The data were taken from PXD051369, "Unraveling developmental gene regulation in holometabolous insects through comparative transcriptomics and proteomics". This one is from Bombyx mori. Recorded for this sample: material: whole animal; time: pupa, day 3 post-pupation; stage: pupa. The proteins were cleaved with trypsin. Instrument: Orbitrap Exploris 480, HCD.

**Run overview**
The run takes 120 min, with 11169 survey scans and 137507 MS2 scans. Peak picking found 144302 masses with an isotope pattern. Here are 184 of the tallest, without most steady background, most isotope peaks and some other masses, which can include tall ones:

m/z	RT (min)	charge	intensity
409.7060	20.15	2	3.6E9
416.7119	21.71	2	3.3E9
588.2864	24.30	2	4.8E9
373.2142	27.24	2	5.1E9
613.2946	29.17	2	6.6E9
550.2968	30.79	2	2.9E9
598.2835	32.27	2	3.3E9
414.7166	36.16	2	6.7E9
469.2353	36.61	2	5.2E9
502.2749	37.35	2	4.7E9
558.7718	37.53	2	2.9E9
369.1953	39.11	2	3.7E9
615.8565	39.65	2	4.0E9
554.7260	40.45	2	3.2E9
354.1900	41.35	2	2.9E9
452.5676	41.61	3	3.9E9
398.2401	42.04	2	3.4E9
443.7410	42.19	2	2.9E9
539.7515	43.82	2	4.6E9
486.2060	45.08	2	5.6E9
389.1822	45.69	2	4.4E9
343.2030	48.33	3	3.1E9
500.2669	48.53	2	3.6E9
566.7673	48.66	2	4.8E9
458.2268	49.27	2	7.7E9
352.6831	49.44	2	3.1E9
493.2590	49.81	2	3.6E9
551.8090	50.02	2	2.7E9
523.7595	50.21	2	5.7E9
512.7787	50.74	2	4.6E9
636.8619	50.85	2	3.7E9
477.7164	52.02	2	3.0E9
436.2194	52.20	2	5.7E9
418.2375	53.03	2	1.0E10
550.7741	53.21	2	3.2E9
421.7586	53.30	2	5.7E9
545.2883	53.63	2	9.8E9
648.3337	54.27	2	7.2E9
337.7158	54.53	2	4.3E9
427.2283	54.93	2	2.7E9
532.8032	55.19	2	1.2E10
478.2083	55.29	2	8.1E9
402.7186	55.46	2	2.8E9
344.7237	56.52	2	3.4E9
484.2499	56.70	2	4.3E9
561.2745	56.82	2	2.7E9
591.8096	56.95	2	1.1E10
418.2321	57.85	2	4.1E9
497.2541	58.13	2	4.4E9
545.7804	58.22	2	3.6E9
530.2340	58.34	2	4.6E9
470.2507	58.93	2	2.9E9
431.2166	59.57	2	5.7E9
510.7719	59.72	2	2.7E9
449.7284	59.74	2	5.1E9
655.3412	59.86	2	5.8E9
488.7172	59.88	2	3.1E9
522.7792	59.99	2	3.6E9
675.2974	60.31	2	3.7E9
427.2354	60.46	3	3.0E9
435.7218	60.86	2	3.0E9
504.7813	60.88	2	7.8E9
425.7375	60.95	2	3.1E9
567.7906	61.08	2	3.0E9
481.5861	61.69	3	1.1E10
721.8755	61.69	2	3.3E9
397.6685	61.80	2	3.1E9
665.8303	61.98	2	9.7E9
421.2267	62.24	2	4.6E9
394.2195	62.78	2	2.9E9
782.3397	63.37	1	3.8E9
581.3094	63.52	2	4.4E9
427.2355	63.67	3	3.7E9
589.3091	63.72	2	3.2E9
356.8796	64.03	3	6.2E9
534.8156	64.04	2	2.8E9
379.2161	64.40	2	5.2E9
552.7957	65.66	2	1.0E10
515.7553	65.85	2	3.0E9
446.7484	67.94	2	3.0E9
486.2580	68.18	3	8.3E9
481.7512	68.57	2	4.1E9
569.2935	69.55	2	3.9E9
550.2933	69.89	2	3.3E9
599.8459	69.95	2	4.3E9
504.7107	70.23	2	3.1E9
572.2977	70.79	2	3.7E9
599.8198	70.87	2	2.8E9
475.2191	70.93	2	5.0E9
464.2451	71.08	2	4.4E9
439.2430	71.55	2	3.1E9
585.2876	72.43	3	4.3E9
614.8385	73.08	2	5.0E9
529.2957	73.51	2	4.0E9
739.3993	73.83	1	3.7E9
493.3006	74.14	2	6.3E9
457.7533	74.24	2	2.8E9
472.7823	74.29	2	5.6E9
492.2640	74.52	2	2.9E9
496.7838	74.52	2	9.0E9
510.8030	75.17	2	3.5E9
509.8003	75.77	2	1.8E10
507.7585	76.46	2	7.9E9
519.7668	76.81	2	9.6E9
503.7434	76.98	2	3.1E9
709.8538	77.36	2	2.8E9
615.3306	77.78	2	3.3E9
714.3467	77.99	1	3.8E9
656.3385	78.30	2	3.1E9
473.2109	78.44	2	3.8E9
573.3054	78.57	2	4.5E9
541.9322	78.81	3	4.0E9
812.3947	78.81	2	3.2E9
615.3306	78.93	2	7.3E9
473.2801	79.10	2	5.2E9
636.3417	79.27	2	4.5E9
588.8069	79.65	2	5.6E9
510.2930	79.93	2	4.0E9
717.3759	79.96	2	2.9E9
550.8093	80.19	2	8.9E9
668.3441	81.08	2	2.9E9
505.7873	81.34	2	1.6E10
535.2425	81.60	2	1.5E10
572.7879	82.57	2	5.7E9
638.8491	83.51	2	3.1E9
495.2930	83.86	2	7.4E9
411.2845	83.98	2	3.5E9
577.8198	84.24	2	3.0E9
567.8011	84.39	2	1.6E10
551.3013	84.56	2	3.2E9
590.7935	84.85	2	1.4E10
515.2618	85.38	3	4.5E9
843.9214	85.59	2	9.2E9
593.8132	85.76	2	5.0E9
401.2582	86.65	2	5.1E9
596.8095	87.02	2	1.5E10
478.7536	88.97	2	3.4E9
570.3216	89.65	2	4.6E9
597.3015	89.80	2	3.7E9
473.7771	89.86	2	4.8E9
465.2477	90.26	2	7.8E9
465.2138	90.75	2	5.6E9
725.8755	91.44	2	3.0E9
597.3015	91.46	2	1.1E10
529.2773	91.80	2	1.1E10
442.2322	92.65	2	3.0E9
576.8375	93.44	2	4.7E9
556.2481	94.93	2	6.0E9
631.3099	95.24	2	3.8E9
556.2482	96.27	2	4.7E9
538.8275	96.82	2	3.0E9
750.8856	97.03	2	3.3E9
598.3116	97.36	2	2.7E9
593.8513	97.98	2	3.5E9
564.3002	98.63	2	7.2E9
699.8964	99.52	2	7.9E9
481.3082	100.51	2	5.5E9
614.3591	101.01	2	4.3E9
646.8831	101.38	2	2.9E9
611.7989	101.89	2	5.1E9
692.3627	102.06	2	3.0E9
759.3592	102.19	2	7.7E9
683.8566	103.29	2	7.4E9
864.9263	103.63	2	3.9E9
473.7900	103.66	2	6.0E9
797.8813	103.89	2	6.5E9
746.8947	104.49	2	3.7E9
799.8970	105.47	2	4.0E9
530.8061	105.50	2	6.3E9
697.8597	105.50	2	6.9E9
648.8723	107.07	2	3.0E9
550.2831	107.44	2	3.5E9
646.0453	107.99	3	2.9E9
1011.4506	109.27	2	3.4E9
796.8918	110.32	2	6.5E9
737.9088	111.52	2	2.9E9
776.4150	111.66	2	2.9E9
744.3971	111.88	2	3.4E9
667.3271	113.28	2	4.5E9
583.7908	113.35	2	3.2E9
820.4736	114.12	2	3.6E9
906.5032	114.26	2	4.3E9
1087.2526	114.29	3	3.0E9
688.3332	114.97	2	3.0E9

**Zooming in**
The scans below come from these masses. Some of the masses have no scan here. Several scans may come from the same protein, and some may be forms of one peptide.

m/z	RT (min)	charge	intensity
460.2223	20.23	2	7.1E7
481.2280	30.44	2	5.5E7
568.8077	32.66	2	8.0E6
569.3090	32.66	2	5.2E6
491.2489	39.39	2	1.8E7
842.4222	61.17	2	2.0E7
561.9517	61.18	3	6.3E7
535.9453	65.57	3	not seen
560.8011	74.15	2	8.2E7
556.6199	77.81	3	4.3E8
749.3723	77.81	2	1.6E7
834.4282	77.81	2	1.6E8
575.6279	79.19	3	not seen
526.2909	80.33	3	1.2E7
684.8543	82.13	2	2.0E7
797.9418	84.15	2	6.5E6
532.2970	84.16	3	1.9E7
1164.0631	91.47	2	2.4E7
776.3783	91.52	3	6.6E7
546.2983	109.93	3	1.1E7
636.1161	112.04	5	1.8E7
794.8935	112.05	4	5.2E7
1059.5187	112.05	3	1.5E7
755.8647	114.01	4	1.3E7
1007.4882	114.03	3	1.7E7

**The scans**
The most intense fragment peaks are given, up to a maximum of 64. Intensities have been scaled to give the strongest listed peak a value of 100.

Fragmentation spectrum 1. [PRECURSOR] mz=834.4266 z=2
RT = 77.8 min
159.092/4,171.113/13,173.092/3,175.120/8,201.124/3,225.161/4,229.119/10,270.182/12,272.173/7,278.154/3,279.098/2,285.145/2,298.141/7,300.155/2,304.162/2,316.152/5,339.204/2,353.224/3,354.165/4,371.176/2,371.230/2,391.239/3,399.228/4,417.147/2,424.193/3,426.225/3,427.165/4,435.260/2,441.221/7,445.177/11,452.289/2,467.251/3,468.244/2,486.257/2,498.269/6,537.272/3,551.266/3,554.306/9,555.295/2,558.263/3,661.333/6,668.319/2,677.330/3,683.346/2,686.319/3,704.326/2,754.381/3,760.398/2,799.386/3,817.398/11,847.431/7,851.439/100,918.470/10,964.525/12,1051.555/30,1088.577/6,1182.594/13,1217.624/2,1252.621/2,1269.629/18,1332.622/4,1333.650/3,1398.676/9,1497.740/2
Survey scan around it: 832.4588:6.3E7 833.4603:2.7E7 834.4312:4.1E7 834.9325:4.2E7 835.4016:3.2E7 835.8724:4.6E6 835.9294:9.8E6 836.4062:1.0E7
Peak assignments: 175.12 -> y1 | 304.16 -> y2 | 441.22 -> y3 | 554.31 -> y4 | 683.35 -> y5 | 754.38 -> y6 | 851.44 -> y7 | 426.23 -> y7^2 | 964.53 -> y8 | 1051.56 -> y9 | 1182.59 -> y10 | 1269.63 -> y11 | 1398.68 -> y12 | 1497.74 -> y13 | 171.11 -> b2 | 270.18 -> b3 | 399.23 -> b4 | 486.26 -> b5 | 704.33 -> b7 | 424.19 -> y3-NH3 | 468.24 -> b5-H2O | 686.32 -> b7-H2O | 371.23 -> a4 | 201.12 -> int(SI) | 229.12 -> int(VE) | 298.14 -> int(PAE) | 316.15 -> int(VES) | 677.33 -> int(PAEIHE)
Assignment: GIVESMSIPAEIHER
Est. probability: 0.99
From: Poxin (H9JU86)
Another precursor seems to contribute: TAYDEGLASVYPEPR (2+), giving 173.09 -> b2 | 272.17 -> y2 | 498.27 -> y4 | 661.33 -> y5 | 760.40 -> y6 | 847.43 -> y7 | 918.47 -> y8 | 1088.58 -> y10 | 1217.62 -> y11

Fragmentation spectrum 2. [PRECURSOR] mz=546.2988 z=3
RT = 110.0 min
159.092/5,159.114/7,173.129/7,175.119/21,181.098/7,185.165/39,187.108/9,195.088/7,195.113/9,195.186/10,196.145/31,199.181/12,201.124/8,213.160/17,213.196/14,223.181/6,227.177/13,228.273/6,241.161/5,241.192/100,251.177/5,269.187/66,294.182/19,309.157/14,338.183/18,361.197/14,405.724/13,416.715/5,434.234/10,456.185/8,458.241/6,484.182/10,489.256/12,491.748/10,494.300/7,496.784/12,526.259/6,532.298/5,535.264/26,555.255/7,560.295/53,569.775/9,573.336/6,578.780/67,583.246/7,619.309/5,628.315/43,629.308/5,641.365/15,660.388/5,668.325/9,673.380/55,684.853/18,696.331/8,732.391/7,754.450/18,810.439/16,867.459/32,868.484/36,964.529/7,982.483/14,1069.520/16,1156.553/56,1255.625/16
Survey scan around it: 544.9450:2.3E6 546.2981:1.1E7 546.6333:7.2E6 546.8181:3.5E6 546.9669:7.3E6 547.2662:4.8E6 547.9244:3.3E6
Peak assignments: 175.12 -> y1 | 361.20 -> y2 | 489.26 -> y3 | 560.30 -> y4 | 673.38 -> y5 | 810.44 -> y6 | 405.72 -> y6^2 | 867.46 -> y7 | 434.23 -> y7^2 | 982.48 -> y8 | 491.75 -> y8^2 | 1069.52 -> y9 | 535.26 -> y9^2 | 1156.55 -> y10 | 578.78 -> y10^2 | 1255.63 -> y11 | 628.32 -> y11^2 | 684.85 -> y12^2 | 269.19 -> b2 | 526.26 -> y9-H2O^2 | 569.78 -> y10-H2O^2 | 619.31 -> y11-H2O^2 | 732.39 -> y13-H2O^2 | 251.18 -> b2-H2O | 241.19 -> a2 | 159.11 -> int(VS-CO) | 185.17 -> int(IV-CO) | 187.11 -> int(VS) | 195.09 -> int(GH) | 199.18 -> int(LI-CO) | 213.16 -> int(IV) | 227.18 -> int(LI) | 159.09 -> imm. W
Assignment: (+42.01)-ILIVSSDGHLAQWR
Est. probability: 0.70
Other possibilities: anything else - 0.30
From: Poxin (H9JU86), if the peptide is right

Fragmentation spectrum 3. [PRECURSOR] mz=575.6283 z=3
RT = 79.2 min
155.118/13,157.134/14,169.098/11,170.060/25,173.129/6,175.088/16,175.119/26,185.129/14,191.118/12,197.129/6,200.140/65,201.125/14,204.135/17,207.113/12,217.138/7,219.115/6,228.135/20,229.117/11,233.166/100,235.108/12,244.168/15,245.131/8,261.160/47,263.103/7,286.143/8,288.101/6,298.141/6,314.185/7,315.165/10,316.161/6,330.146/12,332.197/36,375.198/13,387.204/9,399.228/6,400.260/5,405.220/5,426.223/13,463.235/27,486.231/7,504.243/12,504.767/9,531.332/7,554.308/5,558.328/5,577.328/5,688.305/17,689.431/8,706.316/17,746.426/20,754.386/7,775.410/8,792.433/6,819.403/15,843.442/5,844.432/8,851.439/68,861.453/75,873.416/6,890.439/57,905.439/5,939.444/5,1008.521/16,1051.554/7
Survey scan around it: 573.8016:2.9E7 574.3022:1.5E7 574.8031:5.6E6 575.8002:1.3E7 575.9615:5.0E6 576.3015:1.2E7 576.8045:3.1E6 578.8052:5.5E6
Peak assignments: 175.12 -> y1 | 554.31 -> y4 | 754.39 -> y6 | 851.44 -> y7 | 426.22 -> y7^2 | 1051.55 -> y9 | 228.14 -> b2 | 200.14 -> a2 | 298.14 -> int(PAE)
Assignment: (+57.02)-GIVESMSIPAEIHER
Est. probability: 0.35
Other possibilities: anything else - 0.65
From: Poxin (H9JU86), if the peptide is right

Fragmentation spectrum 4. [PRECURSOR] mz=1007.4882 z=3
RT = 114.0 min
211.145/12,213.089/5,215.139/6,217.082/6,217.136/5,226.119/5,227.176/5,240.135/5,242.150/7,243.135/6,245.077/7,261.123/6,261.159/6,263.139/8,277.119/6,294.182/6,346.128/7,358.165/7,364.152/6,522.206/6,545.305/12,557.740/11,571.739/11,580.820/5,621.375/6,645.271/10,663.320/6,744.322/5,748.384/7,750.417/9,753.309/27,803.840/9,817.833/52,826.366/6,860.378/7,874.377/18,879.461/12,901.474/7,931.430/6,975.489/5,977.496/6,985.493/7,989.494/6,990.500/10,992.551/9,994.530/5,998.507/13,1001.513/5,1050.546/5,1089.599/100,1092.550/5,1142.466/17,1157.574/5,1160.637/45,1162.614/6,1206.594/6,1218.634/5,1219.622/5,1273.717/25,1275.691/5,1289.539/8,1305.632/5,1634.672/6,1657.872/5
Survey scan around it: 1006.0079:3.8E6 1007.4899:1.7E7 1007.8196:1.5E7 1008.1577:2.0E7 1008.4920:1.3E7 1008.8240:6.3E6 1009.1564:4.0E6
Peak assignments: 621.38 -> y5 | 750.42 -> y6 | 879.46 -> y7 | 992.55 -> y8 | 1089.60 -> y9 | 545.31 -> y9^2 | 1160.64 -> y10 | 580.82 -> y10^2 | 1273.72 -> y11 | 522.21 -> b9^2 | 1142.47 -> b10 | 571.74 -> b10^2 | 1289.54 -> b11 | 645.27 -> b11^2 | 753.31 -> b13^2 | 1634.67 -> b14 | 817.83 -> b14^2 | 874.38 -> b15^2 | 211.15 -> int(PL) | 215.14 -> int(EL-CO) | 217.08 -> int(ES) | 227.18 -> int(LL) | 243.14 -> int(EL) | 245.08 -> int(DE) | 263.14 -> int(YV) | 346.13 -> int(TDE) | 358.17 -> int(DEL) | 364.15 -> int(FTD)
Assignment: AESTHHYC(+57.02)GVFTDELLAPLEELAYVR
Est. probability: 0.90
From: Poxin (H9JU86)

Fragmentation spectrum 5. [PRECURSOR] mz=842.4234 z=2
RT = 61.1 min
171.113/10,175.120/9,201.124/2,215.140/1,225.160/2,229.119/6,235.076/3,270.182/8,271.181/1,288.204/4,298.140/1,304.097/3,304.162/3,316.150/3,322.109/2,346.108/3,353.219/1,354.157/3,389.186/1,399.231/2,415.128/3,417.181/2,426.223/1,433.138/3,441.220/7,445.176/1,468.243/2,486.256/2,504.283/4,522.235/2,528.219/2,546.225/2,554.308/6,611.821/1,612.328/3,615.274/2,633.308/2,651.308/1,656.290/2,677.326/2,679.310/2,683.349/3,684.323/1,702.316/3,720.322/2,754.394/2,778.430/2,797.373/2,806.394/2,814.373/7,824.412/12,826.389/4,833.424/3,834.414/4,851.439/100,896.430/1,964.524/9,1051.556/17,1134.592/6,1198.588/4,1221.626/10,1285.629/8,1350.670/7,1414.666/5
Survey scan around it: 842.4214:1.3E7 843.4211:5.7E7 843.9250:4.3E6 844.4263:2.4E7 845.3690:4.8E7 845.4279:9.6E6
Against scan 1, the neutral mass is about 15.99 Da heavier. Recurring here: that scan's y3, y4, y5, y6, y7, y7^2, y8 and y9. Shifted by that mass: that scan's b7 to 720.32, y10 to 1198.59, y11 to 1285.63, y12 to 1414.67.
Peak assignments: 175.12 -> y1 | 304.16 -> y2 | 441.22 -> y3 | 554.31 -> y4 | 683.35 -> y5 | 754.39 -> y6 | 851.44 -> y7 | 426.22 -> y7^2 | 964.52 -> y8 | 1051.56 -> y9 | 1198.59 -> y10 | 1285.63 -> y11 | 1414.67 -> y12 | 171.11 -> b2 | 270.18 -> b3 | 486.26 -> b5 | 720.32 -> b7 | 834.41 -> y7-NH3 | 1134.59 -> y10-CH4SO | 1221.63 -> y11-CH4SO | 1350.67 -> y12-CH4SO | 468.24 -> b5-H2O | 702.32 -> b7-H2O | 833.42 -> precursor-H2O^2 | 201.12 -> int(SI) | 229.12 -> int(VE) | 235.08 -> int(SM(+15.99)) | 298.14 -> int(PAE) | 304.10 -> int(SM(+15.99)S-H2O) | 316.15 -> int(VES) | 322.11 -> int(SM(+15.99)S) | 677.33 -> int(PAEIHE)
Assignment: GIVESM(+15.99)SIPAEIHER
Est. probability: 0.99
From: Poxin (H9JU86)

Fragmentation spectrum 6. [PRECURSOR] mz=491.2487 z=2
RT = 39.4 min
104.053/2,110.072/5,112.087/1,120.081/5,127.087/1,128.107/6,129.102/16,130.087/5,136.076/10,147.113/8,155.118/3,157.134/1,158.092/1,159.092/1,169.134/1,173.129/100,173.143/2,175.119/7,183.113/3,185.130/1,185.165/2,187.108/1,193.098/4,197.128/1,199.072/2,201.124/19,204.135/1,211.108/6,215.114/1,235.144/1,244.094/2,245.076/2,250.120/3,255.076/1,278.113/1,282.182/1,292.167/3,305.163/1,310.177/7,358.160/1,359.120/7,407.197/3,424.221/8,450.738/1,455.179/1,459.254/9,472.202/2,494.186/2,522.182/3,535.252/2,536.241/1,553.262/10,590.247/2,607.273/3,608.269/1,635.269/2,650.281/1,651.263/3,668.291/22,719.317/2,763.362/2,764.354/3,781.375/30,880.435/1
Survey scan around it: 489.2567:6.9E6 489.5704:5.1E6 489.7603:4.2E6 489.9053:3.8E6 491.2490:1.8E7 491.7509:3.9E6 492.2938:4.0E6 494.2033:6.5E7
Peak assignments: 147.11 -> y1 | 310.18 -> y2 | 424.22 -> y3 | 553.26 -> y4 | 668.29 -> y5 | 781.38 -> y6 | 880.44 -> y7 | 201.12 -> b2 | 129.10 -> y1-H2O | 130.09 -> y1-NH3 | 292.17 -> y2-H2O | 407.20 -> y3-NH3 | 535.25 -> y4-H2O | 536.24 -> y4-NH3 | 650.28 -> y5-H2O | 651.26 -> y5-NH3 | 763.36 -> y6-H2O | 764.35 -> y6-NH3 | 183.11 -> b2-H2O | 173.13 -> a2 | 244.09 -> int(EN) | 245.08 -> int(N(+0.98)E) | 250.12 -> int(NY-CO) | 278.11 -> int(NY) | 358.16 -> int(LN(+0.98)E) | 359.12 -> int(N(+0.98)EN) | 472.20 -> int(LN(+0.98)EN) | 522.18 -> int(N(+0.98)ENY) | 136.08 -> imm. Y
Assignment: TVLN(+0.98)ENYK
Est. probability: 0.99
From: Poxin (H9JU86)

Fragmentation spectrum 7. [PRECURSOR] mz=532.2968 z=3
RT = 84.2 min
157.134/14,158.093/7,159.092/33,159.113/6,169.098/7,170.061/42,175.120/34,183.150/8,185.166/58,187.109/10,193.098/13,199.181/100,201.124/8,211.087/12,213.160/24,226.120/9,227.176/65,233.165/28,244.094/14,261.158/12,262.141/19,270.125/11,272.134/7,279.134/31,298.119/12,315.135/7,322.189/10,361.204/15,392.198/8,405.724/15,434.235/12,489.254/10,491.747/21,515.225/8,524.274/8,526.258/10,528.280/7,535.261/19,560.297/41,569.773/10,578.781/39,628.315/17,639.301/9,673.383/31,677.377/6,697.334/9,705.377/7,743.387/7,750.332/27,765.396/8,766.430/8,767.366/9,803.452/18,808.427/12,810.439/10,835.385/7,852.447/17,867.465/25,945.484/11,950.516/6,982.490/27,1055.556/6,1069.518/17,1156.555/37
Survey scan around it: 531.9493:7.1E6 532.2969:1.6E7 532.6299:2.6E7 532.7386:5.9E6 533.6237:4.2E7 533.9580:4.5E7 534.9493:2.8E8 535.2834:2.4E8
Peak assignments: 175.12 -> y1 | 361.20 -> y2 | 489.25 -> y3 | 560.30 -> y4 | 673.38 -> y5 | 810.44 -> y6 | 405.72 -> y6^2 | 867.47 -> y7 | 434.24 -> y7^2 | 982.49 -> y8 | 491.75 -> y8^2 | 1069.52 -> y9 | 535.26 -> y9^2 | 1156.56 -> y10 | 578.78 -> y10^2 | 628.32 -> y11^2 | 227.18 -> b2 | 158.09 -> y1-NH3 | 526.26 -> y9-H2O^2 | 569.77 -> y10-H2O^2 | 199.18 -> a2 | 159.11 -> int(VS-CO) | 169.10 -> int(VS-H2O) | 185.17 -> int(IV-CO) | 187.11 -> int(VS) | 213.16 -> int(IV) | 322.19 -> int(HLA) | 159.09 -> imm. W
Assignment: ILIVSSDGHLAQWR
Est. probability: 0.99
From: Poxin (H9JU86)

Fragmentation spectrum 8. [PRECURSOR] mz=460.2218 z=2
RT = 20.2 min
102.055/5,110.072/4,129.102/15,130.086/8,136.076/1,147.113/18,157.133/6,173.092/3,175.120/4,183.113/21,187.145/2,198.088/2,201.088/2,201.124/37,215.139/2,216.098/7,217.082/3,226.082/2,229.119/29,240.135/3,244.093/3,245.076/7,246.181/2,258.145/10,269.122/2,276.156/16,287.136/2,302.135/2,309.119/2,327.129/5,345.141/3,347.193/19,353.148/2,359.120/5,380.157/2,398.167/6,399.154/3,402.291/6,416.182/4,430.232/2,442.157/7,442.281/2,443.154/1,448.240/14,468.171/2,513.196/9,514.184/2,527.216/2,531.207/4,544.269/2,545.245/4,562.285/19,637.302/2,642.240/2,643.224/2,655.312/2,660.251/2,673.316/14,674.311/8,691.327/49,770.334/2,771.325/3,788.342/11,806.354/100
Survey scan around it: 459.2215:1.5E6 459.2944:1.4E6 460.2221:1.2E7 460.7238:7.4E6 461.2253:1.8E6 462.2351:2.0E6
Peak assignments: 147.11 -> y1 | 276.16 -> y2 | 347.19 -> y3 | 448.24 -> y4 | 562.29 -> y5 | 691.33 -> y6 | 806.35 -> y7 | 229.12 -> b2 | 129.10 -> y1-H2O | 130.09 -> y1-NH3 | 258.15 -> y2-H2O | 430.23 -> y4-H2O | 544.27 -> y5-H2O | 673.32 -> y6-H2O | 788.34 -> y7-H2O | 201.12 -> a2 | 173.09 -> int(TA) | 198.09 -> int(NT-H2O) | 201.09 -> int(AE) | 216.10 -> int(NT) | 217.08 -> int(DE-CO) | 226.08 -> int(EN-H2O) | 244.09 -> int(EN) | 245.08 -> int(DE) | 287.14 -> int(NTA) | 302.14 -> int(TAE) | 327.13 -> int(ENT-H2O) | 345.14 -> int(ENT) | 359.12 -> int(DEN) | 416.18 -> int(ENTA) | 102.06 -> imm. E
Assignment: LDENTAEK
Est. probability: 0.99
From: Poxin (H9JU86)

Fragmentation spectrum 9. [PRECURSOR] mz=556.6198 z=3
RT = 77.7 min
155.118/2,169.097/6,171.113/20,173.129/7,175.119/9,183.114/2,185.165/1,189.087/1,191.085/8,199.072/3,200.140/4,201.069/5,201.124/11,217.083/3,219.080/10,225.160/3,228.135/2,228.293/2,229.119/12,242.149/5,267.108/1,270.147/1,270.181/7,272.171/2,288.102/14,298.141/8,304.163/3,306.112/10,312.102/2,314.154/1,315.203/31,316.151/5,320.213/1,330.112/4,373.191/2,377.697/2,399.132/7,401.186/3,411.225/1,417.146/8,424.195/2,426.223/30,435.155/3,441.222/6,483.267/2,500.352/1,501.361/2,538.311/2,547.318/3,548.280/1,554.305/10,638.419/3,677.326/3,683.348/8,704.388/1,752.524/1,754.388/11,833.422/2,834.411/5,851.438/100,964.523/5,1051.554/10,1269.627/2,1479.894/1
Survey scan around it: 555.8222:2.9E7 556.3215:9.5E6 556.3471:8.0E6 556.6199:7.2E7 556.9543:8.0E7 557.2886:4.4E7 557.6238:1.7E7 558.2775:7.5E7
The same neutral mass as scan 1, in a different charge state and at about the same time. Shared peaks include scan 1's y4, y5, y6, y7, y7^2, y8, y9 and y11.
Peak assignments: 175.12 -> y1 | 304.16 -> y2 | 441.22 -> y3 | 554.31 -> y4 | 683.35 -> y5 | 754.39 -> y6 | 377.70 -> y6^2 | 851.44 -> y7 | 426.22 -> y7^2 | 964.52 -> y8 | 1051.55 -> y9 | 1269.63 -> y11 | 171.11 -> b2 | 270.18 -> b3 | 424.20 -> y3-NH3 | 833.42 -> y7-H2O | 834.41 -> y7-NH3 | 169.10 -> int(PA) | 173.13 -> int(SI-CO) | 183.11 -> int(SI-H2O) | 189.09 -> int(ES-CO) | 191.09 -> int(SM-CO) | 199.07 -> int(ES-H2O) | 201.07 -> int(SM-H2O) | 201.12 -> int(SI) | 217.08 -> int(ES) | 219.08 -> int(SM) | 229.12 -> int(VE) | 267.11 -> int(HE) | 288.10 -> int(SMS-H2O) | 298.14 -> int(PAE) | 306.11 -> int(SMS) | 316.15 -> int(VES) | 411.23 -> int(IPAE) | 435.16 -> int(ESMS) | 548.28 -> int(PAEIH) | 677.33 -> int(PAEIHE)
Assignment: GIVESMSIPAEIHER
Est. probability: 0.99
From: Poxin (H9JU86)

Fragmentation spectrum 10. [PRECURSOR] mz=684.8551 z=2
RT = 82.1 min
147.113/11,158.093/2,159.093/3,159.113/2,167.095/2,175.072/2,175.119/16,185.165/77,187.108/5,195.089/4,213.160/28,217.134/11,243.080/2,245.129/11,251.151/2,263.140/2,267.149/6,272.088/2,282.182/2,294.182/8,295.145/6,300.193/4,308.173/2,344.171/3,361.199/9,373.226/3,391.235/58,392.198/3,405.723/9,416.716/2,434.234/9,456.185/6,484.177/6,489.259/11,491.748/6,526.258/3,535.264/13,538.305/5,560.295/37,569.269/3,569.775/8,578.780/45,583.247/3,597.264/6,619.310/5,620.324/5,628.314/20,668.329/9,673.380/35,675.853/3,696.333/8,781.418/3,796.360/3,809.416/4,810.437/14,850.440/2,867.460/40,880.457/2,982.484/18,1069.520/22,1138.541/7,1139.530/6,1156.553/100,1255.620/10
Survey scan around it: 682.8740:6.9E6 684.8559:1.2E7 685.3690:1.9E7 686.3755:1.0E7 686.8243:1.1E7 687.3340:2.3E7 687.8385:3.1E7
Relative to scan 7, this peptide measures about 226.17 Da lighter. Shared peaks include scan 7's y7^2, y8, y8^2, y9, y9^2, y10, y10^2 and y11^2.
Peak assignments: 175.12 -> y1 | 361.20 -> y2 | 489.26 -> y3 | 560.30 -> y4 | 673.38 -> y5 | 810.44 -> y6 | 405.72 -> y6^2 | 867.46 -> y7 | 434.23 -> y7^2 | 982.48 -> y8 | 491.75 -> y8^2 | 1069.52 -> y9 | 535.26 -> y9^2 | 1156.55 -> y10 | 578.78 -> y10^2 | 1255.62 -> y11 | 628.31 -> y11^2 | 213.16 -> b2 | 300.19 -> b3 | 696.33 -> b7 | 809.42 -> b8 | 880.46 -> b9 | 158.09 -> y1-NH3 | 344.17 -> y2-NH3 | 850.44 -> y7-NH3 | 526.26 -> y9-H2O^2 | 1138.54 -> y10-H2O | 1139.53 -> y10-NH3 | 569.78 -> y10-H2O^2 | 619.31 -> y11-H2O^2 | 282.18 -> b3-H2O | 185.17 -> a2 | 781.42 -> a8 | 675.85 -> precursor-H2O^2 | 159.11 -> int(VS-CO) | 167.10 -> int(GH-CO) | 175.07 -> int(SS) | 187.11 -> int(VS) | 195.09 -> int(GH) | 251.15 -> int(HL) | 308.17 -> int(GHL) | 159.09 -> imm. W
Assignment: IVSSDGHLAQWR
Est. probability: 0.99
From: Poxin (H9JU86)

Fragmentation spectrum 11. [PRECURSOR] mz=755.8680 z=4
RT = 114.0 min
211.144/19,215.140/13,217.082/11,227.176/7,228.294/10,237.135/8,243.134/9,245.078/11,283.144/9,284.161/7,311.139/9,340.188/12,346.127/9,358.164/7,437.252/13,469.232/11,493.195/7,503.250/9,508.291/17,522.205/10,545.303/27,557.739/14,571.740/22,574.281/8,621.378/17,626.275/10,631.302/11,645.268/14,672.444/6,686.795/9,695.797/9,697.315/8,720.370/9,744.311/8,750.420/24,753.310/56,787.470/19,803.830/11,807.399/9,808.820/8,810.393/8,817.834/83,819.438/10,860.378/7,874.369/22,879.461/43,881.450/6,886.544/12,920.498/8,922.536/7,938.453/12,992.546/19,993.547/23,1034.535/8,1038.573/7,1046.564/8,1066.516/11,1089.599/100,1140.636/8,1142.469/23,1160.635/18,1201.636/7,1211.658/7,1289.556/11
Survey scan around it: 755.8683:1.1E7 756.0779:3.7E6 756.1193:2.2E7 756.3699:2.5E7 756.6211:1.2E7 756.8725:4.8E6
The same neutral mass as scan 4, in a different charge state and at about the same time. Shared peaks include that scan's b15^2, y5, y6, y7, y8, y9, y9^2 and y10.
Peak assignments: 437.25 -> y3 | 508.29 -> y4 | 621.38 -> y5 | 750.42 -> y6 | 879.46 -> y7 | 992.55 -> y8 | 1089.60 -> y9 | 545.30 -> y9^2 | 1160.64 -> y10 | 522.21 -> b9^2 | 1142.47 -> b10 | 571.74 -> b10^2 | 1289.56 -> b11 | 645.27 -> b11^2 | 695.80 -> b12^2 | 753.31 -> b13^2 | 817.83 -> b14^2 | 874.37 -> b15^2 | 686.80 -> b12-H2O^2 | 744.31 -> b13-H2O^2 | 808.82 -> b14-H2O^2 | 211.14 -> int(PL) | 215.14 -> int(EL-CO) | 217.08 -> int(ES) | 227.18 -> int(LL) | 243.13 -> int(EL) | 245.08 -> int(DE) | 340.19 -> int(PLE) | 346.13 -> int(TDE) | 358.16 -> int(DEL) | 469.23 -> int(PLEE) | 493.20 -> int(FTDE) | 993.55 -> y8 iso1
Assignment: AESTHHYC(+57.02)GVFTDELLAPLEELAYVR
Est. probability: 0.99
From: Poxin (H9JU86)

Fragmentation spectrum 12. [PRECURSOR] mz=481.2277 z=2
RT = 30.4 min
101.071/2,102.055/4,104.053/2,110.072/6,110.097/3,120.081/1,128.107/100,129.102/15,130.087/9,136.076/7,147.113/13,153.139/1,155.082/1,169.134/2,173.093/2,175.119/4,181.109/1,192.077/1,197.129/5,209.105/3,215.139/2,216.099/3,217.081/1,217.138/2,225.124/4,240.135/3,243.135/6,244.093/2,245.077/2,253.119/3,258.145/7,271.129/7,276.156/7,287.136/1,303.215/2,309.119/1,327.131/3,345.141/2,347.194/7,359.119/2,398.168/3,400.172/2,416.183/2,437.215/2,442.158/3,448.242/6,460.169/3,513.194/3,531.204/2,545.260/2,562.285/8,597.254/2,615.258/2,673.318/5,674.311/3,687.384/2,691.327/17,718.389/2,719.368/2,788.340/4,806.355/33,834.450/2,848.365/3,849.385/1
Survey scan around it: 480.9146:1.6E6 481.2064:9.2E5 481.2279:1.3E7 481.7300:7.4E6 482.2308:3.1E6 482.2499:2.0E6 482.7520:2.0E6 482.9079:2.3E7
Against scan 8, the neutral mass is about 42.01 Da heavier. Recurring here: that scan's y1, y2, y3, y4, y5, y6 and y7. Shifted by that mass: that scan's b2 to 271.13.
Peak assignments: 147.11 -> y1 | 276.16 -> y2 | 347.19 -> y3 | 448.24 -> y4 | 562.29 -> y5 | 691.33 -> y6 | 806.36 -> y7 | 271.13 -> b2 | 400.17 -> b3 | 615.26 -> b5 | 129.10 -> y1-H2O | 130.09 -> y1-NH3 | 258.15 -> y2-H2O | 545.26 -> y5-NH3 | 673.32 -> y6-H2O | 788.34 -> y7-H2O | 253.12 -> b2-H2O | 597.25 -> b5-H2O | 128.11 -> a1 | 243.14 -> a2 | 155.08 -> int(TA-H2O) | 173.09 -> int(TA) | 216.10 -> int(NT) | 217.08 -> int(DE-CO) | 244.09 -> int(EN) | 245.08 -> int(DE) | 287.14 -> int(NTA) | 327.13 -> int(ENT-H2O) | 345.14 -> int(ENT) | 359.12 -> int(DEN) | 460.17 -> int(DENT) | 102.06 -> imm. E
Assignment: (+42.01)-LDENTAEK
Est. probability: 0.80
Other possibilities: anything else - 0.20
From: Poxin (H9JU86), if the peptide is right

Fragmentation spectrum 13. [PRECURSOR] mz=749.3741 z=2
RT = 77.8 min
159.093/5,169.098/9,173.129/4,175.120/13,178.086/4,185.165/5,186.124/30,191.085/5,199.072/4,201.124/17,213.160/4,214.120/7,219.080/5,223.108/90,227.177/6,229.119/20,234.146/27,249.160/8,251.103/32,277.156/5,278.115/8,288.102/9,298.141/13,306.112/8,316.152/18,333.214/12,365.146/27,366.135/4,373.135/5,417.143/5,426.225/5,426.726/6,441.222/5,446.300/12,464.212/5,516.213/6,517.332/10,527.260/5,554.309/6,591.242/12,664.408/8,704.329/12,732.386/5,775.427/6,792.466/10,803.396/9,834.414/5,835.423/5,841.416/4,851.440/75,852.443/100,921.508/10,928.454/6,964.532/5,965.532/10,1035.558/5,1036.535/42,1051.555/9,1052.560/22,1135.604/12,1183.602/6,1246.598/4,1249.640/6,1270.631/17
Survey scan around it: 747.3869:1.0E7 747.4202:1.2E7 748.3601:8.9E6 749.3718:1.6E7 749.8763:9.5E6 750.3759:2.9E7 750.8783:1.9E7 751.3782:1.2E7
Relative to scan 9, the neutral mass is about 170.10 Da lighter. The two peak together, so the shorter may have broken off the longer in the ion source. Recurring here: scan 9's y1, y3, y4, y7, y7^2, y8 and y9.
Peak assignments: 175.12 -> y1 | 441.22 -> y3 | 554.31 -> y4 | 851.44 -> y7 | 426.23 -> y7^2 | 964.53 -> y8 | 1051.56 -> y9 | 229.12 -> b2 | 316.15 -> b3 | 834.41 -> y7-NH3 | 298.14 -> b3-H2O | 516.21 -> b5-H2O | 201.12 -> a2 | 288.10 -> int(SMS-H2O) | 306.11 -> int(SMS) | 835.42 -> y7-NH3 iso1
Assignment: VESMSIPAEIHER
Est. probability: 0.99
From: Poxin (H9JU86)

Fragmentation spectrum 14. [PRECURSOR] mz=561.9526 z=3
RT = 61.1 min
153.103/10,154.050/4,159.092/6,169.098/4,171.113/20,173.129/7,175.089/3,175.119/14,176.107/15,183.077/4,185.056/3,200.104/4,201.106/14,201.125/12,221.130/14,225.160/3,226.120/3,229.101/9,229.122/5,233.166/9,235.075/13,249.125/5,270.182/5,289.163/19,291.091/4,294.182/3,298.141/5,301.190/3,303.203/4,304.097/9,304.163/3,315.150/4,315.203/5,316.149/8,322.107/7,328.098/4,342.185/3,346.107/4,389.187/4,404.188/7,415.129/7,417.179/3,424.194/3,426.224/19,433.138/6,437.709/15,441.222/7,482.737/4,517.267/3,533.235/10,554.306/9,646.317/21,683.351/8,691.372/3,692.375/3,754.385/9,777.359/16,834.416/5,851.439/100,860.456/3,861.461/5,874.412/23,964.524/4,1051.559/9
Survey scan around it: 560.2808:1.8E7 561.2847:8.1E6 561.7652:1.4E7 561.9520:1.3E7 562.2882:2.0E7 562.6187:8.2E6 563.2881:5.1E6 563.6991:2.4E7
Same neutral mass as scan 5, at another charge and at about the same time. Recurring here: scan 5's y3, y4, y5, y6, y7, y7^2, y8 and y9.
Peak assignments: 175.12 -> y1 | 304.16 -> y2 | 441.22 -> y3 | 554.31 -> y4 | 683.35 -> y5 | 754.39 -> y6 | 851.44 -> y7 | 426.22 -> y7^2 | 964.52 -> y8 | 1051.56 -> y9 | 171.11 -> b2 | 270.18 -> b3 | 424.19 -> y3-NH3 | 834.42 -> y7-NH3 | 153.10 -> b2-H2O | 298.14 -> int(PAE) | 304.10 -> int(SM(+15.99)S-H2O) | 316.15 -> int(VES) | 322.11 -> int(SM(+15.99)S)
Assignment: GIVESM(+15.99)SIPAEIHER
Est. probability: 0.99
From: Poxin (H9JU86)

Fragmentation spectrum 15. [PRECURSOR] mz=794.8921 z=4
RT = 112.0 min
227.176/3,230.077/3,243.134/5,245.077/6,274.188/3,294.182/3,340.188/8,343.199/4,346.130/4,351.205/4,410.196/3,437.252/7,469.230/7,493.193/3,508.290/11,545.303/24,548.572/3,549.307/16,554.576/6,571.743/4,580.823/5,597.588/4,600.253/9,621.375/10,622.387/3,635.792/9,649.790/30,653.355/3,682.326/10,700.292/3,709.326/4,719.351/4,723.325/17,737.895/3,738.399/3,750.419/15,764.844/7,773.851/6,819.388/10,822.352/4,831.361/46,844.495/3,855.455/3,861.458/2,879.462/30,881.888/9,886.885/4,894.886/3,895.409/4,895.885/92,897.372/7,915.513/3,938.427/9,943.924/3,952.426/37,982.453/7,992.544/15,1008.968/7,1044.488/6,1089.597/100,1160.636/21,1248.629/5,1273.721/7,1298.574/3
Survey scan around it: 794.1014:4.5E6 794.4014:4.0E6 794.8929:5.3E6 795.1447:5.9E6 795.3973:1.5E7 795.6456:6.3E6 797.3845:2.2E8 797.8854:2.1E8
Relative to scan 11, the neutral mass is about 156.10 Da heavier. Shared peaks include scan 11's y4, y5, y6, y7, y8, y9, y9^2 and y10. Moved by the same mass, divided by the ion's charge: that scan's b9^2 to 600.25 (b10^2 here), b10 to 1298.57 (b11 here), b10^2 to 649.79 (b11^2 here), b11^2 to 723.33 (b12^2 here), b12^2 to 773.85 (b13^2 here).
Peak assignments: 274.19 -> y2 | 437.25 -> y3 | 508.29 -> y4 | 621.38 -> y5 | 750.42 -> y6 | 879.46 -> y7 | 992.54 -> y8 | 1089.60 -> y9 | 545.30 -> y9^2 | 1160.64 -> y10 | 580.82 -> y10^2 | 1273.72 -> y11 | 682.33 -> b6 | 819.39 -> b7 | 410.20 -> b7^2 | 982.45 -> b8 | 571.74 -> b9^2 | 600.25 -> b10^2 | 1298.57 -> b11 | 649.79 -> b11^2 | 723.33 -> b12^2 | 773.85 -> b13^2 | 831.36 -> b14^2 | 554.58 -> b14^3 | 895.89 -> b15^2 | 597.59 -> b15^3 | 952.43 -> b16^2 | 1008.97 -> b17^2 | 1044.49 -> b18^2 | 861.46 -> y7-H2O | 764.84 -> b13-H2O^2 | 822.35 -> b14-H2O^2 | 886.89 -> b15-H2O^2 | 227.18 -> int(LL) | 243.13 -> int(EL) | 245.08 -> int(DE) | 340.19 -> int(PLE) | 469.23 -> int(PLEE) | 493.19 -> int(FTDE) | 653.36 -> int(PLEELA)
Assignment: RAESTHHYC(+57.02)GVFTDELLAPLEELAYVR
Est. probability: 0.99
From: Poxin (H9JU86)

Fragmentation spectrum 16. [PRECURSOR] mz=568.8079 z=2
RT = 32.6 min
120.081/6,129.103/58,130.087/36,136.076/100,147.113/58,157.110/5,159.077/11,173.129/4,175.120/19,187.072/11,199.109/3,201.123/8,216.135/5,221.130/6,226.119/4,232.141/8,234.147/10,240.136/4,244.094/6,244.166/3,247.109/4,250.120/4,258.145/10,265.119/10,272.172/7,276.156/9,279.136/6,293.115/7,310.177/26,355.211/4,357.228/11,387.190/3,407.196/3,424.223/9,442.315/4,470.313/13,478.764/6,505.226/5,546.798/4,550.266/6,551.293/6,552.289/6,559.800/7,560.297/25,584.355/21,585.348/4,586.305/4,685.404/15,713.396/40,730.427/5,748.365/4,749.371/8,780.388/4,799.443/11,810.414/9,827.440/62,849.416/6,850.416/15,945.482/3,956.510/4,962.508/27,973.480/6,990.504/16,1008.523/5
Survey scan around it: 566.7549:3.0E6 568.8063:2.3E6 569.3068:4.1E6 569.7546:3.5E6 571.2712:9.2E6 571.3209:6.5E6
Relative to scan 6, the neutral mass is about 155.12 Da heavier. Shared peaks include that scan's y1, y2 and y3.
Peak assignments: 147.11 -> y1 | 310.18 -> y2 | 424.22 -> y3 | 780.39 -> y6 | 357.23 -> b3 | 470.31 -> b4 | 584.36 -> b5 | 713.40 -> b6 | 827.44 -> b7 | 990.50 -> b8 | 129.10 -> y1-H2O | 130.09 -> y1-NH3 | 407.20 -> y3-NH3 | 810.41 -> b7-NH3 | 973.48 -> b8-NH3 | 442.32 -> a4 | 685.40 -> a6 | 799.44 -> a7 | 962.51 -> a8 | 559.80 -> precursor-H2O^2 | 560.30 -> precursor-NH3^2 | 173.13 -> int(TV-CO) | 201.12 -> int(TV) | 244.09 -> int(NE) | 136.08 -> imm. Y
Assignment: RTVLNENYK
Est. probability: 0.99
From: Poxin (H9JU86)
Another precursor seems to contribute: DAVTYTEHAK (2+), giving 187.07 -> b2 | 355.21 -> y3 | 387.19 -> b4 | 748.37 -> y6 | 849.42 -> y7

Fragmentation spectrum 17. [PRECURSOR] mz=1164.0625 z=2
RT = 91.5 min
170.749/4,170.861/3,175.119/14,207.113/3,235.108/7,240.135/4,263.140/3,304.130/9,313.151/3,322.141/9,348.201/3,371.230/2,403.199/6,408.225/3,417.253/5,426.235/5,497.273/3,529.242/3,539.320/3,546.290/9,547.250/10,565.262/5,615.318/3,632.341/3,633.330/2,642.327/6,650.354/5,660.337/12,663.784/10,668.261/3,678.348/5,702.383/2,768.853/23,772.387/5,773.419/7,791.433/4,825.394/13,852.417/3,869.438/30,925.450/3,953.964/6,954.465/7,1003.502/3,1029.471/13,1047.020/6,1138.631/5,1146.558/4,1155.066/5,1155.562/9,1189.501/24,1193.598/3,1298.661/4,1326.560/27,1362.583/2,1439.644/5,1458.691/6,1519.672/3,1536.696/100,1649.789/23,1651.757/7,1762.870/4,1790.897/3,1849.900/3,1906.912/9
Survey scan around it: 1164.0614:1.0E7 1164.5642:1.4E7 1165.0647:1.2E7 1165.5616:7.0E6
Peak assignments: 175.12 -> y1 | 546.29 -> y4 | 772.39 -> y6 | 869.44 -> y7 | 1029.47 -> y8 | 1189.50 -> y9 | 1326.56 -> y10 | 663.78 -> y10^2 | 1439.64 -> y11 | 1536.70 -> y12 | 768.85 -> y12^2 | 1649.79 -> y13 | 825.39 -> y13^2 | 1762.87 -> y14 | 1849.90 -> y15 | 925.45 -> y15^2 | 1906.91 -> y16 | 953.96 -> y16^2 | 1003.50 -> y17^2 | 1047.02 -> y18^2 | 235.11 -> b2 | 322.14 -> b3 | 565.26 -> b6 | 678.35 -> b7 | 791.43 -> b8 | 1138.63 -> b11 | 1298.66 -> b12 | 1458.69 -> b13 | 852.42 -> y7-NH3 | 1519.67 -> y12-NH3 | 304.13 -> b3-H2O | 403.20 -> b4-H2O | 547.25 -> b6-H2O | 660.34 -> b7-H2O | 773.42 -> b8-H2O | 207.11 -> a2 | 650.35 -> a7 | 1155.07 -> precursor-H2O^2 | 1155.56 -> precursor-NH3^2 | 348.20 -> int(PIH) | 371.23 -> int(GSIL) | 954.47 -> y16^2 iso1
Assignment: YASVGSILPIHC(+57.02)C(+57.02)PPEELER
Est. probability: 0.99
From: Poxin (H9JU86)

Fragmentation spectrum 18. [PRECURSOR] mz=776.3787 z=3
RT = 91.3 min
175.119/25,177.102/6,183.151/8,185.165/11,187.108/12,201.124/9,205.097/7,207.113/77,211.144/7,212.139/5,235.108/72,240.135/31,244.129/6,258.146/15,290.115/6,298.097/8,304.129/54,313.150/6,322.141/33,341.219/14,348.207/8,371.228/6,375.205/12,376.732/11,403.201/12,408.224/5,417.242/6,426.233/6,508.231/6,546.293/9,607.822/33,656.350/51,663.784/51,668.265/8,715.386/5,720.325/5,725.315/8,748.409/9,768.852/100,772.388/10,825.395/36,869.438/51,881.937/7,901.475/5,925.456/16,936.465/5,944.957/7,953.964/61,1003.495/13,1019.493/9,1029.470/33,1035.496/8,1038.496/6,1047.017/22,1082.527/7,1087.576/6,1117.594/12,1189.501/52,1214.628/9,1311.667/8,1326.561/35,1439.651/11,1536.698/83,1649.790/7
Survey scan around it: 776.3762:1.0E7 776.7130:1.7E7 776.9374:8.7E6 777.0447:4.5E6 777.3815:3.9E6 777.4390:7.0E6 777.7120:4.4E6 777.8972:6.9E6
The same neutral mass as scan 17, at another charge and at about the same time. Shared peaks include scan 17's y12, y12^2, y13, y13^2, y15^2, y16^2, y17^2 and y18^2.
Peak assignments: 175.12 -> y1 | 417.24 -> y3 | 546.29 -> y4 | 772.39 -> y6 | 869.44 -> y7 | 1029.47 -> y8 | 1189.50 -> y9 | 1326.56 -> y10 | 663.78 -> y10^2 | 1439.65 -> y11 | 720.33 -> y11^2 | 1536.70 -> y12 | 768.85 -> y12^2 | 1649.79 -> y13 | 825.40 -> y13^2 | 881.94 -> y14^2 | 925.46 -> y15^2 | 953.96 -> y16^2 | 1003.50 -> y17^2 | 1047.02 -> y18^2 | 1082.53 -> y19^2 | 235.11 -> b2 | 322.14 -> b3 | 944.96 -> y16-H2O^2 | 1038.50 -> y18-NH3^2 | 304.13 -> b3-H2O | 403.20 -> b4-H2O | 207.11 -> a2 | 183.15 -> int(LP-CO) | 187.11 -> int(SV) | 201.12 -> int(SI) | 211.14 -> int(LP) | 240.14 -> int(ASV-H2O) | 244.13 -> int(SVG) | 258.15 -> int(ASV) | 298.10 -> int(HC(+57.02)) | 348.21 -> int(PIH) | 371.23 -> int(GSIL) | 508.23 -> int(PIHC(+57.02)) | 668.27 -> int(PIHC(+57.02)C(+57.02))
Assignment: YASVGSILPIHC(+57.02)C(+57.02)PPEELER
Est. probability: 0.99
From: Poxin (H9JU86)

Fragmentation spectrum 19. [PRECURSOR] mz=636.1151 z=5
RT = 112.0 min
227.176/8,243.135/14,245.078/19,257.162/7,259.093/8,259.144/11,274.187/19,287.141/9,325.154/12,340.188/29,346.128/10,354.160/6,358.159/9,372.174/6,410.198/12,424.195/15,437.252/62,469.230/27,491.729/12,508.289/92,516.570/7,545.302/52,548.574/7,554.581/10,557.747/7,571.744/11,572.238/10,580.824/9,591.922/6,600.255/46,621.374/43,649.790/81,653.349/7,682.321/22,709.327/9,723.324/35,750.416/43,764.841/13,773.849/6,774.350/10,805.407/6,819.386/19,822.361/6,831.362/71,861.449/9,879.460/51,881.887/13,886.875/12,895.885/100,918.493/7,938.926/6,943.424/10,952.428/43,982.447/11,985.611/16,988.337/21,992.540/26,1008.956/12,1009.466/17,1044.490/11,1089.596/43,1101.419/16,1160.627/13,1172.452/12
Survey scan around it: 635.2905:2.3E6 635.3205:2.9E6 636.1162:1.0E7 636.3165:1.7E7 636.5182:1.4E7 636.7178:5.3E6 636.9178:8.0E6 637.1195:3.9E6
Same neutral mass as scan 15, at another charge and at about the same time. Shared peaks include that scan's y5, y6, y7, y8, y9, y9^2, y10 and y10^2.
Peak assignments: 274.19 -> y2 | 437.25 -> y3 | 508.29 -> y4 | 621.37 -> y5 | 750.42 -> y6 | 879.46 -> y7 | 992.54 -> y8 | 1089.60 -> y9 | 545.30 -> y9^2 | 1160.63 -> y10 | 580.82 -> y10^2 | 682.32 -> b6 | 819.39 -> b7 | 410.20 -> b7^2 | 982.45 -> b8 | 491.73 -> b8^2 | 571.74 -> b9^2 | 600.26 -> b10^2 | 649.79 -> b11^2 | 723.32 -> b12^2 | 773.85 -> b13^2 | 831.36 -> b14^2 | 554.58 -> b14^3 | 895.89 -> b15^2 | 952.43 -> b16^2 | 1008.96 -> b17^2 | 1044.49 -> b18^2 | 257.16 -> y2-NH3 | 861.45 -> y7-H2O | 764.84 -> b13-H2O^2 | 822.36 -> b14-H2O^2 | 886.88 -> b15-H2O^2 | 943.42 -> b16-H2O^2 | 227.18 -> int(LL) | 243.14 -> int(EL) | 245.08 -> int(DE) | 259.09 -> int(EE) | 340.19 -> int(PLE) | 358.16 -> int(DEL) | 372.17 -> int(LEE) | 469.23 -> int(PLEE) | 653.35 -> int(PLEELA) | 774.35 -> b13^2 iso1 | 1009.47 -> b17^2 iso1
Assignment: RAESTHHYC(+57.02)GVFTDELLAPLEELAYVR
Est. probability: 0.99
From: Poxin (H9JU86)

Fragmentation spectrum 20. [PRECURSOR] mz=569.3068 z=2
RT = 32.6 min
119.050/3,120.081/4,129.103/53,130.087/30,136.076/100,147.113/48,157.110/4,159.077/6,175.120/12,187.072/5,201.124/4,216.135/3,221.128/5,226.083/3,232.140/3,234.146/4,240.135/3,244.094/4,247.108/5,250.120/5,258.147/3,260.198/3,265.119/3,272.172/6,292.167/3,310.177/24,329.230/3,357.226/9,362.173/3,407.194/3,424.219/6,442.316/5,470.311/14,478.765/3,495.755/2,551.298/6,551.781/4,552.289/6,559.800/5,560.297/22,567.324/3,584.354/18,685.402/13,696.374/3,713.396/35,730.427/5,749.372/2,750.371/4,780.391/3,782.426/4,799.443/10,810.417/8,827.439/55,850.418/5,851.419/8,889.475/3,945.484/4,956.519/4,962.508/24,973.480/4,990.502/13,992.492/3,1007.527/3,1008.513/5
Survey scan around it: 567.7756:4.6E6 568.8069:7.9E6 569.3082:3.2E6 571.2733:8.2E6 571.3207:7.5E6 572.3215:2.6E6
Peak assignments: 147.11 -> y1 | 310.18 -> y2 | 424.22 -> y3 | 780.39 -> y6 | 357.23 -> b3 | 470.31 -> b4 | 584.35 -> b5 | 713.40 -> b6 | 827.44 -> b7 | 990.50 -> b8 | 495.76 -> b8^2 | 129.10 -> y1-H2O | 130.09 -> y1-NH3 | 292.17 -> y2-H2O | 407.19 -> y3-NH3 | 567.32 -> b5-NH3 | 696.37 -> b6-NH3 | 810.42 -> b7-NH3 | 973.48 -> b8-NH3 | 329.23 -> a3 | 442.32 -> a4 | 685.40 -> a6 | 799.44 -> a7 | 962.51 -> a8 | 559.80 -> precursor-H2O^2 | 560.30 -> precursor-NH3^2 | 201.12 -> int(TV) | 226.08 -> int(NE-H2O) | 244.09 -> int(NE) | 136.08 -> imm. Y
Assignment: RTVLNENYK selected as M+1
Est. probability: 0.99
From: Poxin (H9JU86)

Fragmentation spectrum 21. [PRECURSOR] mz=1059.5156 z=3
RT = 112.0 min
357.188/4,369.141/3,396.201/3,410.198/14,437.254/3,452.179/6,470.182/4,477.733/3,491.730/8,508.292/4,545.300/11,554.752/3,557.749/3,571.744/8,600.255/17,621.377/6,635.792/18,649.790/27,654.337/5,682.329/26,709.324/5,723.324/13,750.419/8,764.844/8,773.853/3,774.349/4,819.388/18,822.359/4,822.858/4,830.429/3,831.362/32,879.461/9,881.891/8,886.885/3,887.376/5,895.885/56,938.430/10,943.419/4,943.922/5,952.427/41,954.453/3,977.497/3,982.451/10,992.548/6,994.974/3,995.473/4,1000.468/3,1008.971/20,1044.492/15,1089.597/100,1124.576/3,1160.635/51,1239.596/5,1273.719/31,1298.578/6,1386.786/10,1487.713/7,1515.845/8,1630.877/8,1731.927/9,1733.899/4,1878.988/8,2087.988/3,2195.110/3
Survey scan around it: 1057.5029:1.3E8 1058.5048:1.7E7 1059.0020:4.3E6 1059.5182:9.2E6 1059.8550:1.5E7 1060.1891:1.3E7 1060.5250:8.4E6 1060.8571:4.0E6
The same neutral mass as scan 19, at another charge and at about the same time. Shared peaks include that scan's y4, y5, y6, y7, y8, y9, y9^2 and y10.
Peak assignments: 437.25 -> y3 | 508.29 -> y4 | 621.38 -> y5 | 750.42 -> y6 | 879.46 -> y7 | 992.55 -> y8 | 1089.60 -> y9 | 545.30 -> y9^2 | 1160.64 -> y10 | 1273.72 -> y11 | 1515.85 -> y13 | 1630.88 -> y14 | 1731.93 -> y15 | 1878.99 -> y16 | 2195.11 -> y19 | 357.19 -> b3 | 682.33 -> b6 | 819.39 -> b7 | 410.20 -> b7^2 | 982.45 -> b8 | 491.73 -> b8^2 | 571.74 -> b9^2 | 600.26 -> b10^2 | 1298.58 -> b11 | 649.79 -> b11^2 | 723.32 -> b12^2 | 773.85 -> b13^2 | 831.36 -> b14^2 | 895.89 -> b15^2 | 952.43 -> b16^2 | 1008.97 -> b17^2 | 2087.99 -> b18 | 1044.49 -> b18^2 | 1239.60 -> y21-NH3^2 | 764.84 -> b13-H2O^2 | 822.36 -> b14-H2O^2 | 822.86 -> b14-NH3^2 | 886.89 -> b15-H2O^2 | 887.38 -> b15-NH3^2 | 943.42 -> b16-H2O^2 | 943.92 -> b16-NH3^2 | 654.34 -> a6 | 954.45 -> a8 | 774.35 -> b13^2 iso1
Assignment: RAESTHHYC(+57.02)GVFTDELLAPLEELAYVR
Est. probability: 0.90
From: Poxin (H9JU86)

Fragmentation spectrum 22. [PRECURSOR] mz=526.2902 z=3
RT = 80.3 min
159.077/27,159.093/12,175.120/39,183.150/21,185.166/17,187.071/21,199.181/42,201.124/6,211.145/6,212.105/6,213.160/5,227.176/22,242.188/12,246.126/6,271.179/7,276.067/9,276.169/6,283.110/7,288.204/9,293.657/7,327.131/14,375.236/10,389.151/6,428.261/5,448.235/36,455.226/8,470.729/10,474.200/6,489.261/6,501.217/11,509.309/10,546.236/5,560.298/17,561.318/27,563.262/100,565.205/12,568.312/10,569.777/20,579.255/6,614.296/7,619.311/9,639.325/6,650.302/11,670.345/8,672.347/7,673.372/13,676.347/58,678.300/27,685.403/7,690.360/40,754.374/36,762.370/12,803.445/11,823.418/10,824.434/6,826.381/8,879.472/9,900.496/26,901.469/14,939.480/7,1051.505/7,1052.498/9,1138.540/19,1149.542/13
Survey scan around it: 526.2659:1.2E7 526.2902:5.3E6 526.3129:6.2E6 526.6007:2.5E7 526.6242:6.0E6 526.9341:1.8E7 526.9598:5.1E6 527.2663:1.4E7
Relative to scan 7, this peptide measures about 18.02 Da lighter. Recurring here: that scan's b2, y1, y3, y4 and y5. Shifted by that mass, divided by the ion's charge: scan 7's y9 to 1051.51, y10 to 1138.54, y10^2 to 569.78, y11^2 to 619.31.
Peak assignments: 175.12 -> y1 | 489.26 -> y3 | 560.30 -> y4 | 673.37 -> y5 | 1051.51 -> y9 | 1138.54 -> y10 | 569.78 -> y10^2 | 619.31 -> y11^2 | 227.18 -> b2 | 199.18 -> a2 | 159.09 -> imm. W
Assignment: ILIVSSD(-18.01)GHLAQWR
Est. probability: 0.50
Other possibilities: ILIVSS(-18.01)DGHLAQWR - 0.25; ILIVS(-18.01)SDGHLAQWR - 0.10
Positional isomers that this scan does not fully resolve.
From: Poxin (H9JU86)

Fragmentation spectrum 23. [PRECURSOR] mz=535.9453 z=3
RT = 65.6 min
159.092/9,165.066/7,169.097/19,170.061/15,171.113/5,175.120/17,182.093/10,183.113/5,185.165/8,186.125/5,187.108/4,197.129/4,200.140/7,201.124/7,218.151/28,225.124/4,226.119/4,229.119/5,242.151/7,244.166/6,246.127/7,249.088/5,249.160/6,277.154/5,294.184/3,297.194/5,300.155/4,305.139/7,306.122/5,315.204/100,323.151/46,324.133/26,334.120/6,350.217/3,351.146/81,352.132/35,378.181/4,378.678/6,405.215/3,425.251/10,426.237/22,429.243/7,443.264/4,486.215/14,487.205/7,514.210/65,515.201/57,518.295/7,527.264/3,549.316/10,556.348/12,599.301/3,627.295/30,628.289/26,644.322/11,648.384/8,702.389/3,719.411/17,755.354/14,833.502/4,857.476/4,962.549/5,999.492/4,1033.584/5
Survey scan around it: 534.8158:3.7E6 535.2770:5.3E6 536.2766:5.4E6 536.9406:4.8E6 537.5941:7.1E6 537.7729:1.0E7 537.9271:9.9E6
Peak assignments: 175.12 -> y1 | 549.32 -> y4 | 648.38 -> y5 | 833.50 -> y6 | 962.55 -> y7 | 1033.58 -> y8 | 229.12 -> b2 | 201.12 -> a2
Assignment: LDENTAEK(+57.02)VFINR
Est. probability: 0.40
Other possibilities: anything else - 0.60
From: Poxin (H9JU86), if the peptide is right

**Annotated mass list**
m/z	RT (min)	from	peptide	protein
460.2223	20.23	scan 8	LDENTAEK	Poxin (H9JU86)
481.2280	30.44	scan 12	(+42.01)-LDENTAEK (uncertain)	Poxin (H9JU86), if the peptide is right
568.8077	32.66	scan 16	RTVLNENYK	Poxin (H9JU86)
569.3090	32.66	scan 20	RTVLNENYK selected as M+1	Poxin (H9JU86)
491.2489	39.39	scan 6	TVLN(+0.98)ENYK	Poxin (H9JU86)
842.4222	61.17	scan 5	GIVESM(+15.99)SIPAEIHER	Poxin (H9JU86)
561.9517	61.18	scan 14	GIVESM(+15.99)SIPAEIHER	Poxin (H9JU86)
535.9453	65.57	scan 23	LDENTAEK(+57.02)VFINR (only a guess)	Poxin (H9JU86), if the peptide is right
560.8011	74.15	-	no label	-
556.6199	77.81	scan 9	GIVESMSIPAEIHER	Poxin (H9JU86)
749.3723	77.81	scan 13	VESMSIPAEIHER	Poxin (H9JU86)
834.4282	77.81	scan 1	GIVESMSIPAEIHER	Poxin (H9JU86)
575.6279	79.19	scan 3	(+57.02)-GIVESMSIPAEIHER (only a guess)	Poxin (H9JU86), if the peptide is right
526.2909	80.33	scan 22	ILIVSSD(-18.01)GHLAQWR (site uncertain)	Poxin (H9JU86)
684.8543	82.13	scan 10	IVSSDGHLAQWR	Poxin (H9JU86)
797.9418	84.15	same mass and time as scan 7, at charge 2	ILIVSSDGHLAQWR	Poxin (H9JU86)
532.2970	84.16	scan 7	ILIVSSDGHLAQWR	Poxin (H9JU86)
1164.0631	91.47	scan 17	YASVGSILPIHC(+57.02)C(+57.02)PPEELER	Poxin (H9JU86)
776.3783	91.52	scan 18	YASVGSILPIHC(+57.02)C(+57.02)PPEELER	Poxin (H9JU86)
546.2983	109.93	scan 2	(+42.01)-ILIVSSDGHLAQWR (uncertain)	Poxin (H9JU86), if the peptide is right
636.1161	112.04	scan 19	RAESTHHYC(+57.02)GVFTDELLAPLEELAYVR	Poxin (H9JU86)
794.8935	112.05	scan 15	RAESTHHYC(+57.02)GVFTDELLAPLEELAYVR	Poxin (H9JU86)
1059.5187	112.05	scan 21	RAESTHHYC(+57.02)GVFTDELLAPLEELAYVR	Poxin (H9JU86)
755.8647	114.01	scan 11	AESTHHYC(+57.02)GVFTDELLAPLEELAYVR	Poxin (H9JU86)
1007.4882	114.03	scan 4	AESTHHYC(+57.02)GVFTDELLAPLEELAYVR	Poxin (H9JU86)

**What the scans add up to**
- Scans 1, 4, 5, 6, 7, 8, 9, 10, 11, 13, 14, 15, 16, 17, 18, 19, 20, 21 and 22: 10 peptides of Poxin (H9JU86). These scans cover residues 21-44, 49-103 and 112-125 of its 255 residues. Scans 2, 3, 12 and 23 may belong here too.